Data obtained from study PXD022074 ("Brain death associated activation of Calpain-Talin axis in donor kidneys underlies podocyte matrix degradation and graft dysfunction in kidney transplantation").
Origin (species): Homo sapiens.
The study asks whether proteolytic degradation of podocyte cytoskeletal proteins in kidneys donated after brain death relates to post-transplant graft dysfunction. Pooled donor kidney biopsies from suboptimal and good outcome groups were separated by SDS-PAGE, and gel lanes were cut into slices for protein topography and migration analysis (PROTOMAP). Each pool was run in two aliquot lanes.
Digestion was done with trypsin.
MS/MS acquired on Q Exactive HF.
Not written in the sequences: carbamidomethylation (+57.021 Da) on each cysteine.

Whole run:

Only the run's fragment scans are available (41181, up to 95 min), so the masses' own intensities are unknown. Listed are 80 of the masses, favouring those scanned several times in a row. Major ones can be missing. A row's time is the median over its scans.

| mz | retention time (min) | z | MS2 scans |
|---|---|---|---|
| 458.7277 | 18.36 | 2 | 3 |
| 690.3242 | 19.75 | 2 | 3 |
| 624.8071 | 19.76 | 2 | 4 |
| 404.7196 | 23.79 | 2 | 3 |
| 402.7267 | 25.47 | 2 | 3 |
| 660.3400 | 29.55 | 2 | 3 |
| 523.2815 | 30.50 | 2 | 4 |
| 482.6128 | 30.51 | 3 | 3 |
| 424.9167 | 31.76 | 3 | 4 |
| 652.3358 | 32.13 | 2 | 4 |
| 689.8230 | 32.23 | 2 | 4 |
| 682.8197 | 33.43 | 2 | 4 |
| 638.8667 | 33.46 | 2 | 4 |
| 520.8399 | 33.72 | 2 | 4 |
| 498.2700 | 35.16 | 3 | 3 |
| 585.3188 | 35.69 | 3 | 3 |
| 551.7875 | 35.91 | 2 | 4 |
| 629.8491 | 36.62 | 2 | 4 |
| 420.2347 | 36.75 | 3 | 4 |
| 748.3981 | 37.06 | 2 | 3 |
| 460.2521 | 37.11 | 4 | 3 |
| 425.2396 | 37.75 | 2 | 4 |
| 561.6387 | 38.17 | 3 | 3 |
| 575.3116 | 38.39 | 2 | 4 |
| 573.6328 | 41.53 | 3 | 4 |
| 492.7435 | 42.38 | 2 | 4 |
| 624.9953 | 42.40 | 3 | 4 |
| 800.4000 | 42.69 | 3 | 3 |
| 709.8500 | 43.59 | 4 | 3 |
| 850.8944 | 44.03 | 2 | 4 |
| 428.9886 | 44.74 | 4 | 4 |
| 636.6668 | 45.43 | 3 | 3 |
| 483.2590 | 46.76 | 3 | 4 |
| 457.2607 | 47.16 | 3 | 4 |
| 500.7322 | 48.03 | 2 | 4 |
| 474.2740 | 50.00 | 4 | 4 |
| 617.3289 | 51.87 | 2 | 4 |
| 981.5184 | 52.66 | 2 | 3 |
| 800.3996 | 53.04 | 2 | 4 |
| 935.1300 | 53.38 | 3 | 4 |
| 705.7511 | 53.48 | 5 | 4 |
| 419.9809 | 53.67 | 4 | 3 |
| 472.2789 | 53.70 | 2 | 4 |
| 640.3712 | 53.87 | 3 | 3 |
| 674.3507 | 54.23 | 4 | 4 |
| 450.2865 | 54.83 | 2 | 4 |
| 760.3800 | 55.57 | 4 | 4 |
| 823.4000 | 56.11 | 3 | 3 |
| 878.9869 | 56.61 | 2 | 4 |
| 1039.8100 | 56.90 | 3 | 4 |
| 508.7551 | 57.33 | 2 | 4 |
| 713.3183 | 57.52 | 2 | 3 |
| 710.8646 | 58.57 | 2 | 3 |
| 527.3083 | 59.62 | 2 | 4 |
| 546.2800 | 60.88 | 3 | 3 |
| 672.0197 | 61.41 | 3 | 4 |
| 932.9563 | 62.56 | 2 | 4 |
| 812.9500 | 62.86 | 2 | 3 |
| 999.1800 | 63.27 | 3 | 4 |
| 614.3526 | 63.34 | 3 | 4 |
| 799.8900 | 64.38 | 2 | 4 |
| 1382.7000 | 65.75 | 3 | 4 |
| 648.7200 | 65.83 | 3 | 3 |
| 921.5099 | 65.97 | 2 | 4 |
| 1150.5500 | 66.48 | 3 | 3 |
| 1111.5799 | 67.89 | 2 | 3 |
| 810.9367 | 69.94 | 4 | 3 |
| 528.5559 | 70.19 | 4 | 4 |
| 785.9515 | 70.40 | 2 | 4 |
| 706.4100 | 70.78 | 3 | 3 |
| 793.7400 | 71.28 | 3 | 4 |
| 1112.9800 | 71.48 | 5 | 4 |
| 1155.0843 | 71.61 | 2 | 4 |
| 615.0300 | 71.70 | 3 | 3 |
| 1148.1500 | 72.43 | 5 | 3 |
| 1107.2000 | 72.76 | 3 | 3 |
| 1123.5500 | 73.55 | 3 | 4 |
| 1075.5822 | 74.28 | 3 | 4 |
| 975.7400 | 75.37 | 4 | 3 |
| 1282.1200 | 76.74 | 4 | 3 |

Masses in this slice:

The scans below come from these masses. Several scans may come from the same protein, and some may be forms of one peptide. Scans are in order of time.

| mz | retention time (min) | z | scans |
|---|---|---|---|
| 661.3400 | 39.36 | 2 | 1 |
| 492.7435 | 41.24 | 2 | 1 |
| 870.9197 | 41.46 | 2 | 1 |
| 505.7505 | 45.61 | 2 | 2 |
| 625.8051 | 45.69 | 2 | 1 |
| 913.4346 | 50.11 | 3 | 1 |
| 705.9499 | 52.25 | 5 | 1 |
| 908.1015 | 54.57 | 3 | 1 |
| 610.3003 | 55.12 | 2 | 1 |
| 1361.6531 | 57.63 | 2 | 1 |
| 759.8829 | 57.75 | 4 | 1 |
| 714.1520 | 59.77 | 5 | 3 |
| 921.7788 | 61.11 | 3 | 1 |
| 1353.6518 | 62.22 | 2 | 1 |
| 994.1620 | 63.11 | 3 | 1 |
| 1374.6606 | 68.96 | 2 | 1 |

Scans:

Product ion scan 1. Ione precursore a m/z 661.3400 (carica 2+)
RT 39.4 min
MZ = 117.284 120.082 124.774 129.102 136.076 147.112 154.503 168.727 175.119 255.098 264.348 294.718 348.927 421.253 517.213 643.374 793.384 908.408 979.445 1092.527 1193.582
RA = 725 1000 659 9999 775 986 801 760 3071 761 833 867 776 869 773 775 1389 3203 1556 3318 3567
Possible peptides: {"KTLADAEGDVFR": "99%"}
Source protein: Methylmalonate-semialdehyde/malonate-semialdehyde dehydrogenase [acylating], mitochondrial (ALDH6A1, Q02252)
Fragment assignments:
120.082 → imm(F)
175.119 → y1
421.253 → y3
793.384 → y7
908.408 → y8
979.445 → y9
1092.527 → y10
1193.582 → y11

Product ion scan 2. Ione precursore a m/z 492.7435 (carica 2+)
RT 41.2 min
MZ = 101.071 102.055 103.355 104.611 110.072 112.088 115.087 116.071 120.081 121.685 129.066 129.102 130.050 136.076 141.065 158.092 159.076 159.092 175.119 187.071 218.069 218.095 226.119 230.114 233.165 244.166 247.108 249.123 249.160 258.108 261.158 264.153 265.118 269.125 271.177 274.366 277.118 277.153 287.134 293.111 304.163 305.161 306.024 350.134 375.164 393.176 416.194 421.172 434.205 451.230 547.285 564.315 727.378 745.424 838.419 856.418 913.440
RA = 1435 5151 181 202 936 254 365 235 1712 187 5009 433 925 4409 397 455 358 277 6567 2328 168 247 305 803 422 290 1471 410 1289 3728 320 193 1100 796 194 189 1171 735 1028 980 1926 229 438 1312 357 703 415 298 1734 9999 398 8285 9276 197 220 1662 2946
Possible peptides: {"AGEYIFER": "99%"}
Source protein: Methylmalonate-semialdehyde/malonate-semialdehyde dehydrogenase [acylating], mitochondrial (ALDH6A1, Q02252)
Fragment assignments:
101.071 → a2
102.055 → imm(E)
112.088 → imm(R-NH3)
120.081 → imm(F)
129.066 → b2
136.076 → imm(Y)
158.092 → y1-NH3
159.076 → GE-CO internal
175.119 → y1
187.071 → GE internal
230.114 → a3
233.165 → IF-CO internal
249.123 → FE-CO internal
249.160 → YI-CO internal
258.108 → b3
261.158 → IF internal
265.118 → EY-CO internal
277.118 → FE internal
277.153 → YI internal
287.134 → y2-NH3
293.111 → EY internal
304.163 → y2
350.134 → GEY internal
393.176 → a4
421.172 → b4
434.205 → y3-NH3
451.230 → y3
547.285 → y4-NH3
564.315 → y4
727.378 → y5
856.418 → y6
913.440 → y7

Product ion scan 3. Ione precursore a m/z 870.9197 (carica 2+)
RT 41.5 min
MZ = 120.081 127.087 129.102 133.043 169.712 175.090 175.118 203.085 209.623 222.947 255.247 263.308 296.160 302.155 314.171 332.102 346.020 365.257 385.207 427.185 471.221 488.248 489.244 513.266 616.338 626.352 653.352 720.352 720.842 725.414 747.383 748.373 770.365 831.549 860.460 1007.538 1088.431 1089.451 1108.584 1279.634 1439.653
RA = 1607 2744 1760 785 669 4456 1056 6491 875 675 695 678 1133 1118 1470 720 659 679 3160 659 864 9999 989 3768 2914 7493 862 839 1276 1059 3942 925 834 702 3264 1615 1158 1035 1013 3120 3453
Possible peptides: {"AMVCGNTFLMKPSER": "99%"}
Source protein: Methylmalonate-semialdehyde/malonate-semialdehyde dehydrogenase [acylating], mitochondrial (ALDH6A1, Q02252)
Fragment assignments:
120.081 → imm(F)
133.043 → imm(C(cam))
175.090 → a2
175.118 → y1
203.085 → b2
302.155 → b3
332.102 → CGN internal
471.221 → y4-NH3
488.248 → y4
616.338 → y5
720.352 → y12^2+
747.383 → y6
860.460 → y7
1007.538 → y8
1108.584 → y9
1279.634 → y11
1439.653 → y12

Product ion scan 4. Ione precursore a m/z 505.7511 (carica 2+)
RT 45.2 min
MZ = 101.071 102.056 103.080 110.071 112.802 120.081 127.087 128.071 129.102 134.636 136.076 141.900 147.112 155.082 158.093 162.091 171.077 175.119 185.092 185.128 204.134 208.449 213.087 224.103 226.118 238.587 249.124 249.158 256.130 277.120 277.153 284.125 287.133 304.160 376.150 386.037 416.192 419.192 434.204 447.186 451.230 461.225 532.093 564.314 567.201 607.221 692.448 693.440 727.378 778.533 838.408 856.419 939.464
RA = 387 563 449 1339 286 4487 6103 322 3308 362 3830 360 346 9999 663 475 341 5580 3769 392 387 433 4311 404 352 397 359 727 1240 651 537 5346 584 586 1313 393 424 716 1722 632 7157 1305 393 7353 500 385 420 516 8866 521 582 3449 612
Relative to scan 2, the neutral mass is about 26.02 Da heavier. Recurring here: that scan's y1, y2, y3, y4, y5 and y6. Shifted by that mass: scan 2's b2 to 155.082, b3 to 284.125, b4 to 447.186.
Possible peptides: {"(+26)-AGEYIFER": "80%"}
Source protein: Methylmalonate-semialdehyde/malonate-semialdehyde dehydrogenase [acylating], mitochondrial (ALDH6A1, Q02252), if the peptide is right
Fragment assignments:
102.056 → imm(E)
120.081 → imm(F)
127.087 → a2
136.076 → imm(Y)
155.082 → b2
158.093 → y1-NH3
175.119 → y1
249.124 → FE-CO internal
249.158 → YI-CO internal
256.130 → a3
277.120 → FE internal
277.153 → YI internal
284.125 → b3
287.133 → y2-NH3
304.160 → y2
419.192 → a4
434.204 → y3-NH3
447.186 → b4
451.230 → y3
564.314 → y4
727.378 → y5
838.408 → y6-H2O
856.419 → y6

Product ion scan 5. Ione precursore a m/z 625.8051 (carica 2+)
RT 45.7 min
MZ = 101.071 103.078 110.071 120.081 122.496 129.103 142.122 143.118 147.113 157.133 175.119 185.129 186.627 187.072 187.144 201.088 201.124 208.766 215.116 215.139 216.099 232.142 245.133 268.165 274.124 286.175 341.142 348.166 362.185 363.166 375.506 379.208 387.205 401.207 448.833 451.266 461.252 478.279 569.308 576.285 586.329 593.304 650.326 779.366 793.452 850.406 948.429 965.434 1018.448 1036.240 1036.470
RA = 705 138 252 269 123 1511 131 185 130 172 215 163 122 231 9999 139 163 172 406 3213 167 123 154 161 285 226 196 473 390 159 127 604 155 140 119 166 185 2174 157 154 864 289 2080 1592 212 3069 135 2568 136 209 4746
Possible peptides: no reliable match

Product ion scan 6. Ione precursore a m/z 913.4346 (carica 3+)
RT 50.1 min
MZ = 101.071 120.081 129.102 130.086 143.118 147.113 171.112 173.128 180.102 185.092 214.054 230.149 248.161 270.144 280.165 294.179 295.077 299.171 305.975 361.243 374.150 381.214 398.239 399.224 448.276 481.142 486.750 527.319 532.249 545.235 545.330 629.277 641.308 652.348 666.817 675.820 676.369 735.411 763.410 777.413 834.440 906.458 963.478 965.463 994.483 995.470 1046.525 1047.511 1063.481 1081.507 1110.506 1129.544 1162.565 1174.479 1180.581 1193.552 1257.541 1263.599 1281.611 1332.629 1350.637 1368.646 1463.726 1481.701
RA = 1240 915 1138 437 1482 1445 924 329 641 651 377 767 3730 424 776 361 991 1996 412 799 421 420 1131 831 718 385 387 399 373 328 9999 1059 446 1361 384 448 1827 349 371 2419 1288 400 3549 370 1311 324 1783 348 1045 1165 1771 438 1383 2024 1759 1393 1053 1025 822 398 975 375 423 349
Possible peptides: {"GLQVVEHACSVTSLM(ox)M(ox)GETMPSITK": "99%"}
Source protein: Methylmalonate-semialdehyde/malonate-semialdehyde dehydrogenase [acylating], mitochondrial (ALDH6A1, Q02252)
Fragment assignments:
101.071 → imm(Q)
129.102 → y1-H2O
130.086 → y1-NH3
143.118 → a2
147.113 → y1
171.112 → b2
185.092 → PS internal
230.149 → y2-H2O
248.161 → y2
295.077 → M(ox)M(ox) internal
299.171 → b3
361.243 → y3
381.214 → b4-NH3
398.239 → b4
399.224 → PSIT internal
448.276 → y4
481.142 → M(ox)M(ox)GE internal
527.319 → y5-H2O
532.249 → b10-H2O^2+
545.330 → y5
629.277 → y11^2+
641.308 → b12^2+
675.820 → b13-H2O^2+
676.369 → y6
735.411 → a7
763.410 → b7
777.413 → y7
834.440 → b8
906.458 → y8
963.478 → y9
994.483 → b9
1063.481 → b10-H2O
1081.507 → b10
1110.506 → y10
1162.565 → b11-H2O
1180.581 → b11
1193.552 → y11-CH4SO
1257.541 → y11
1263.599 → b12-H2O
1281.611 → b12
1332.629 → y24-NH3^2+
1350.637 → b13-H2O
1368.646 → b13
1463.726 → b14-H2O

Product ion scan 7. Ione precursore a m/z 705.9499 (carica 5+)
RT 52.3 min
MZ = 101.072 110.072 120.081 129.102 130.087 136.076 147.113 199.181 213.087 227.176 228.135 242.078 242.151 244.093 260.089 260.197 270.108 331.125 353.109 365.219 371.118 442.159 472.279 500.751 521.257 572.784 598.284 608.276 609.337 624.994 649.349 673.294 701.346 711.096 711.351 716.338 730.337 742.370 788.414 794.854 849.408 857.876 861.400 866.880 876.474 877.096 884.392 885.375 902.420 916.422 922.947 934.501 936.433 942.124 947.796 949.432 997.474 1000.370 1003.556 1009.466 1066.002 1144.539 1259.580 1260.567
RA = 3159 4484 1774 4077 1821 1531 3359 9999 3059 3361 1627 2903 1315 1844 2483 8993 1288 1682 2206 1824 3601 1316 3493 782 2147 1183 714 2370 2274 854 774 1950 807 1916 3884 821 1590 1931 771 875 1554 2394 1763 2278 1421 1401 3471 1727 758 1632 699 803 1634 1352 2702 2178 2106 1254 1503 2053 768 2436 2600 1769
Possible peptides: {"LLQDSGAPDGTLNIIHGQHEAVN(deam)FICDHPDIK": "90%"}
Source protein: Methylmalonate-semialdehyde/malonate-semialdehyde dehydrogenase [acylating], mitochondrial (ALDH6A1, Q02252)
Fragment assignments:
101.072 → imm(Q)
110.072 → imm(H)
120.081 → imm(F)
129.102 → y1-H2O
130.087 → y1-NH3
147.113 → y1
199.181 → a2
213.087 → PD internal
227.176 → b2
228.135 → LN internal
242.078 → DSG-H2O internal
242.151 → LQ internal
244.093 → QD internal
260.089 → DSG internal
260.197 → y2
270.108 → PDG internal
331.125 → QDS internal
472.279 → y4
572.784 → y9^2+
598.284 → PDGTLN internal
609.337 → y5
877.096 → y23^3+
884.392 → y7
936.433 → b10-H2O
947.796 → y25^3+
997.474 → y8
1009.466 → y17^2+
1066.002 → y18^2+
1144.539 → y9
1259.580 → y10

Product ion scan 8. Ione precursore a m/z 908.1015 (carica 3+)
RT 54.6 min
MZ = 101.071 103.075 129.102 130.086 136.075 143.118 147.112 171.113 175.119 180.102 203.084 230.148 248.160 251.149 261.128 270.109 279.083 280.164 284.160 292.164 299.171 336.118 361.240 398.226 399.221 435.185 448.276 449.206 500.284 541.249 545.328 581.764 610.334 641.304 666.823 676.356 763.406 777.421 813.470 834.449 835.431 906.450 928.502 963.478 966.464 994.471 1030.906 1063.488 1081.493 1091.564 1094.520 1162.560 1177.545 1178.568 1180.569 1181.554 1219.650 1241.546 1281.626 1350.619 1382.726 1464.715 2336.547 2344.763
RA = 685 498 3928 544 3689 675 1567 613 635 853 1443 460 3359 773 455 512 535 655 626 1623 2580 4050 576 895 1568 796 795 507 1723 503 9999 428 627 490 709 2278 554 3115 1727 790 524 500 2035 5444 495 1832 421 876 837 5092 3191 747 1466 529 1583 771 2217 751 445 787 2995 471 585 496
Against scan 6, this peptide measures about 16.00 Da lighter. The peaks in common include that scan's y1, y2, y3, y4, y5, y7, y8 and y9. Shifted by that mass: that scan's y10 to 1094.520, y11 to 1241.546.
Possible peptides: {"GLQVVEHACSVTSLM(ox)MGETMPSITK": "98%"}
Source protein: Methylmalonate-semialdehyde/malonate-semialdehyde dehydrogenase [acylating], mitochondrial (ALDH6A1, Q02252)
Fragment assignments:
101.071 → imm(Q)
129.102 → y1-H2O
130.086 → y1-NH3
143.118 → a2
147.112 → y1
171.113 → b2
230.148 → y2-H2O
248.160 → y2
261.128 → LM(ox) internal
279.083 → M(ox)M internal
299.171 → b3
361.240 → y3
399.221 → PSIT internal
448.276 → y4
449.206 → TSLM(ox) internal
541.249 → b10^2+
545.328 → y5
763.406 → b7
777.421 → y7
834.449 → b8
906.450 → y8
963.478 → y9
994.471 → b9
1063.488 → b10-H2O
1081.493 → b10
1094.520 → y10
1162.560 → b11-H2O
1180.569 → b11
1181.554 → b22^2+
1241.546 → y11
1281.626 → b12
1464.715 → b14-NH3

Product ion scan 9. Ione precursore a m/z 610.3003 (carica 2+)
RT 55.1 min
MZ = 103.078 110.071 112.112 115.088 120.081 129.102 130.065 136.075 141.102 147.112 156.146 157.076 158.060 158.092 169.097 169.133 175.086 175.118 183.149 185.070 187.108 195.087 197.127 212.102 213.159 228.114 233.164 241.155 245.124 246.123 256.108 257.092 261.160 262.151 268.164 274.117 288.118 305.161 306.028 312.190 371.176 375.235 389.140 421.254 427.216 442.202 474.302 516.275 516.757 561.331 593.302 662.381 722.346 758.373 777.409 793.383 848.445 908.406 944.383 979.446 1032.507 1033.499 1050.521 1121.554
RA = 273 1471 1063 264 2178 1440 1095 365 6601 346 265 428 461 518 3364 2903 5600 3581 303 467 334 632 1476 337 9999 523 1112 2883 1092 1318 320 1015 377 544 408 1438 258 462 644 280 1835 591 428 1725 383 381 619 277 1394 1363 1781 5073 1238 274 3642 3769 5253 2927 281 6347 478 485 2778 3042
Compared with scan 1, the neutral mass is about 102.08 Da lighter. Shared peaks include scan 1's y1, y3, y7, y8 and y9.
Possible peptides: {"(+26)-TLADAEGDVFR": "80%"}
Source protein: Methylmalonate-semialdehyde/malonate-semialdehyde dehydrogenase [acylating], mitochondrial (ALDH6A1, Q02252), if the peptide is right
Fragment assignments:
120.081 → imm(F)
158.092 → y1-NH3
175.118 → y1
213.159 → a2
241.155 → b2
305.161 → y2-NH3
312.190 → b3
421.254 → y3
427.216 → b4
593.302 → y5
722.346 → y6
793.383 → y7
908.406 → y8
979.446 → y9

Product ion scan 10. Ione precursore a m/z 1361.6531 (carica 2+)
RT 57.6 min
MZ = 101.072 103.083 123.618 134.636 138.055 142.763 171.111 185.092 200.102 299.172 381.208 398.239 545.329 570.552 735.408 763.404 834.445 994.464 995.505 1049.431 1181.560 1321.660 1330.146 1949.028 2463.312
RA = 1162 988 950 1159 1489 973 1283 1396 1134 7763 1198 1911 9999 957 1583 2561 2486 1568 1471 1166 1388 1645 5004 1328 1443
Possible peptides: {"GLQVVEHACSVTSLM(ox)MGETMPSITK": "40%", "GLQVVEHACSVTSLMM(ox)GETMPSITK": "30%", "GLQVVEHACSVTSLMMGETM(ox)PSITK": "15%"}
The doubt is over which residue is modified.
Source protein: Methylmalonate-semialdehyde/malonate-semialdehyde dehydrogenase [acylating], mitochondrial (ALDH6A1, Q02252)
Fragment assignments (first sequence):
101.072 → imm(Q)
171.111 → b2
185.092 → PS internal
299.172 → b3
381.208 → b4-NH3
398.239 → b4
545.329 → y5
735.408 → a7
763.404 → b7
834.445 → b8
994.464 → b9

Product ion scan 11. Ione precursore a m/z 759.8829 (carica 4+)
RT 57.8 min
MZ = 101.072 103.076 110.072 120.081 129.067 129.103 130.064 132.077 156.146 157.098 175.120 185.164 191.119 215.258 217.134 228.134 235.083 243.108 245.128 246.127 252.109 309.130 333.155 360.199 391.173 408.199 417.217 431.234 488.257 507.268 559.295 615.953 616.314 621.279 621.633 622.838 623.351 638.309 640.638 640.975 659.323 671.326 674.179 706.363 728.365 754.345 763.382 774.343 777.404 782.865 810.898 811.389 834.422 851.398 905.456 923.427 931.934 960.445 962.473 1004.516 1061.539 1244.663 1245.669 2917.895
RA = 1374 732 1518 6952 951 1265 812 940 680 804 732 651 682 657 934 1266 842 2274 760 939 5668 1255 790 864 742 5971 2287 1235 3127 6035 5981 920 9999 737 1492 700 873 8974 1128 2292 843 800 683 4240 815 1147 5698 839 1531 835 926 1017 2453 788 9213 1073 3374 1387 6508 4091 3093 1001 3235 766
Possible peptides: unassigned

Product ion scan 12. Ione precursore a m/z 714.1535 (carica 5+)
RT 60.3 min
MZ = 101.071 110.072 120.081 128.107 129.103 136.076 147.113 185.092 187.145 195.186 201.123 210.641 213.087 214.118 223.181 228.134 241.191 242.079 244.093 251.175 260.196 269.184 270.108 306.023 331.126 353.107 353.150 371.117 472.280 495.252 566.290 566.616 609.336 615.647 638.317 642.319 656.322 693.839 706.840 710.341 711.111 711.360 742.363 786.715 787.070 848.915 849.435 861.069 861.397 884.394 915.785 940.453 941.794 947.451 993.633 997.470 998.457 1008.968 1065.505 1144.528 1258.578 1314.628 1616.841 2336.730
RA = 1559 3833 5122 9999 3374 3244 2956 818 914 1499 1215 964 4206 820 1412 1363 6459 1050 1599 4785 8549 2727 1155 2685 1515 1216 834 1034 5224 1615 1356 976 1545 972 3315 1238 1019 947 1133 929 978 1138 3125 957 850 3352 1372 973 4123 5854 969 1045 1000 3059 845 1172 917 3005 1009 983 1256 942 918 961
Possible peptides: {"(ac)-LLQDSGAPDGTLNIIHGQHEAVNFICDHPDIK": "35%"}
Source protein: Methylmalonate-semialdehyde/malonate-semialdehyde dehydrogenase [acylating], mitochondrial (ALDH6A1, Q02252), if the peptide is right
Fragment assignments:
101.071 → imm(Q)
110.072 → imm(H)
120.081 → imm(F)
128.107 → a1
129.103 → y1-H2O
147.113 → y1
185.092 → PD-CO internal
213.087 → PD internal
214.118 → VN internal
228.134 → LN internal
241.191 → a2
244.093 → QD internal
251.175 → b2-H2O
260.196 → y2
269.184 → b2
270.108 → PDG internal
331.126 → QDS internal
472.280 → y4
495.252 → b4-NH3
609.336 → y5
638.317 → b6-H2O
656.322 → b6
710.341 → b7-NH3
884.394 → y7
940.453 → y16^2+
947.451 → y25^3+
997.470 → y8
1008.968 → y17^2+
1065.505 → y18^2+
1144.528 → y9
1258.578 → y10
1314.628 → y23^2+

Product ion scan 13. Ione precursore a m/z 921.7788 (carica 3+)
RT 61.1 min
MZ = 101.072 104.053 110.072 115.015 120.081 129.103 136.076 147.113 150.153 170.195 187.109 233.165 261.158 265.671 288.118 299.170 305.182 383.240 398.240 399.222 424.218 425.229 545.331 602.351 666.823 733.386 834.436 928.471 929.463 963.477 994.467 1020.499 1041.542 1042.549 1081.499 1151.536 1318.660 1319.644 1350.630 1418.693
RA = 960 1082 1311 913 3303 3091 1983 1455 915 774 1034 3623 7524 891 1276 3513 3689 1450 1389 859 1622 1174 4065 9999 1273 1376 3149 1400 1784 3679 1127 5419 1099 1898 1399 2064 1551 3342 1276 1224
Possible peptides: no reliable match

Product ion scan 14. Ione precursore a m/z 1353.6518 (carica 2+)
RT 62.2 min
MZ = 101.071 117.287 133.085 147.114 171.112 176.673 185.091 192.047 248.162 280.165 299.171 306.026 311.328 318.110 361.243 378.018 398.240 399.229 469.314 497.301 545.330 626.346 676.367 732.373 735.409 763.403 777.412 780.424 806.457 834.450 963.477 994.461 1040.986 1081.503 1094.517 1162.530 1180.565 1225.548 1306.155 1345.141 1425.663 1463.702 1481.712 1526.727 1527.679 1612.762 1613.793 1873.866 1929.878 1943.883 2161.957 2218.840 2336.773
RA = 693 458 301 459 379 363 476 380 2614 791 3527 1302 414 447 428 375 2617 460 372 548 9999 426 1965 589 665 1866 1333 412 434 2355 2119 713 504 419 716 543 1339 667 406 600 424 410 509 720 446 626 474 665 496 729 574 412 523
Against scan 8, the neutral mass is about 15.99 Da lighter. Recurring here: that scan's b11, y1, y2, y3, y5, y7, y9 and y10. Shifted by that mass: that scan's y11 to 1225.548.
Possible peptides: {"GLQVVEHACSVTSLMMGETMPSITK": "99%"}
Source protein: Methylmalonate-semialdehyde/malonate-semialdehyde dehydrogenase [acylating], mitochondrial (ALDH6A1, Q02252)
Fragment assignments:
101.071 → imm(Q)
147.114 → y1
171.112 → b2
185.091 → PS internal
248.162 → y2
299.171 → b3
318.110 → MGE internal
361.243 → y3
398.240 → b4
469.314 → a5
497.301 → b5
545.330 → y5
626.346 → b6
676.367 → y6
732.373 → b14-H2O^2+
735.409 → a7
763.403 → b7
777.412 → y7
834.450 → b8
963.477 → y9
994.461 → b9
1040.986 → y19^2+
1081.503 → b10
1094.517 → y10
1180.565 → b11
1225.548 → y11
1345.141 → prec-NH3^2+
1425.663 → y13
1463.702 → b14-H2O
1481.712 → b14
1526.727 → y14
1612.762 → b15
1929.878 → b18
1943.883 → y18
2161.957 → b20

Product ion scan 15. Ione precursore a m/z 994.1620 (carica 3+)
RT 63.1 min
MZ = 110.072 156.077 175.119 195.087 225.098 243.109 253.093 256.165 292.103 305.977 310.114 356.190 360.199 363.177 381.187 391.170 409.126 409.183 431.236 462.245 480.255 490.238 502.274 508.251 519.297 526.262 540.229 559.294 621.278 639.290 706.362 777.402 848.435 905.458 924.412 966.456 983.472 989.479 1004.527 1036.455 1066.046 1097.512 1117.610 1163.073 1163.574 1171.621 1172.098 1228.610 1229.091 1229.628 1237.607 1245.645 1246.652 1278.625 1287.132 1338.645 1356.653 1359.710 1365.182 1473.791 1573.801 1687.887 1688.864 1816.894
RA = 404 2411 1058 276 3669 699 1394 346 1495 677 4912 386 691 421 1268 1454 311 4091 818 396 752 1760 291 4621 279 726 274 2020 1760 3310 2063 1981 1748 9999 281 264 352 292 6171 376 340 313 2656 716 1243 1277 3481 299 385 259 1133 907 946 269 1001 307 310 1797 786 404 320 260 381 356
Possible peptides: {"N(deam)HGVVMPDANKENTLNQLVGAAFGAAGQR": "99%"}
Source protein: Methylmalonate-semialdehyde/malonate-semialdehyde dehydrogenase [acylating], mitochondrial (ALDH6A1, Q02252)
Fragment assignments:
110.072 → imm(H)
175.119 → y1
195.087 → HG internal
225.098 → a2
243.109 → NQ internal
253.093 → b2
256.165 → GVV internal
292.103 → b3-H2O
310.114 → b3
356.190 → LNQ internal
360.199 → y3
381.187 → a4
391.170 → b4-H2O
409.183 → b4
431.236 → y4
480.255 → a5
490.238 → b5-H2O
502.274 → y5
508.251 → b5
526.262 → PDANK internal
559.294 → y6
621.278 → b6-H2O
639.290 → b6
706.362 → y7
777.402 → y8
848.435 → y9
905.458 → y10
1004.527 → y11
1036.455 → b10
1117.610 → y12
1163.073 → y23-NH3^2+
1163.574 → y23-NH3^2+ iso1
1228.610 → y24-NH3^2+
1359.710 → y14
1687.887 → y17

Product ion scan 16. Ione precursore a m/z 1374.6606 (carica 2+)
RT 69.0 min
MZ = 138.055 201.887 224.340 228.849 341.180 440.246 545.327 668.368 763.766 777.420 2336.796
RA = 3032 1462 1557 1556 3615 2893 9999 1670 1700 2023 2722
Possible peptides: {"(ac)-GLQVVEHACSVTSLMMGETMPSITK": "40%"}
Source protein: Methylmalonate-semialdehyde/malonate-semialdehyde dehydrogenase [acylating], mitochondrial (ALDH6A1, Q02252), if the peptide is right
Fragment assignments:
341.180 → b3
440.246 → b4
545.327 → y5
668.368 → b6
777.420 → y7

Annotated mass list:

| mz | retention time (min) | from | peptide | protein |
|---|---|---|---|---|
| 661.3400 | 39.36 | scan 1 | KTLADAEGDVFR | ALDH6A1 |
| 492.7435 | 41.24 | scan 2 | AGEYIFER | ALDH6A1 |
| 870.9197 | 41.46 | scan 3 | AMVCGNTFLMKPSER | ALDH6A1 |
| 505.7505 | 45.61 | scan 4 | (+26)-AGEYIFER (uncertain) | ALDH6A1, if the peptide is right |
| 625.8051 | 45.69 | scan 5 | no label | - |
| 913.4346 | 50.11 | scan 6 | GLQVVEHACSVTSLM(ox)M(ox)GETMPSITK | ALDH6A1 |
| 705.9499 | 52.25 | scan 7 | LLQDSGAPDGTLNIIHGQHEAVN(deam)FICDHPDIK | ALDH6A1 |
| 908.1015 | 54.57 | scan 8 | GLQVVEHACSVTSLM(ox)MGETMPSITK | ALDH6A1 |
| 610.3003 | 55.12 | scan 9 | (+26)-TLADAEGDVFR (uncertain) | ALDH6A1, if the peptide is right |
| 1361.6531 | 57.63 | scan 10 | GLQVVEHACSVTSLM(ox)MGETMPSITK (site uncertain) | ALDH6A1 |
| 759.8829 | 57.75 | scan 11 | no label | - |
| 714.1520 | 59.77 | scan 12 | (ac)-LLQDSGAPDGTLNIIHGQHEAVNFICDHPDIK (only a guess) | ALDH6A1, if the peptide is right |
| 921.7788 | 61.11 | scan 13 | no label | - |
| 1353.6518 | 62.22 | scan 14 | GLQVVEHACSVTSLMMGETMPSITK | ALDH6A1 |
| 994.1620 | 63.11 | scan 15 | N(deam)HGVVMPDANKENTLNQLVGAAFGAAGQR | ALDH6A1 |
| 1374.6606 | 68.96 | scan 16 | (ac)-GLQVVEHACSVTSLMMGETMPSITK (only a guess) | ALDH6A1, if the peptide is right |

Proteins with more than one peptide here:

- Scans 1, 2, 3, 6, 7, 8, 10, 14 and 15: 6 peptides of Methylmalonate-semialdehyde/malonate-semialdehyde dehydrogenase [acylating], mitochondrial (ALDH6A1, Q02252). These scans cover residues 129-165, 199-213, 224-255, 265-272 and 288-316 of its 535 residues. Scans 4, 9, 12 and 16 may belong here too.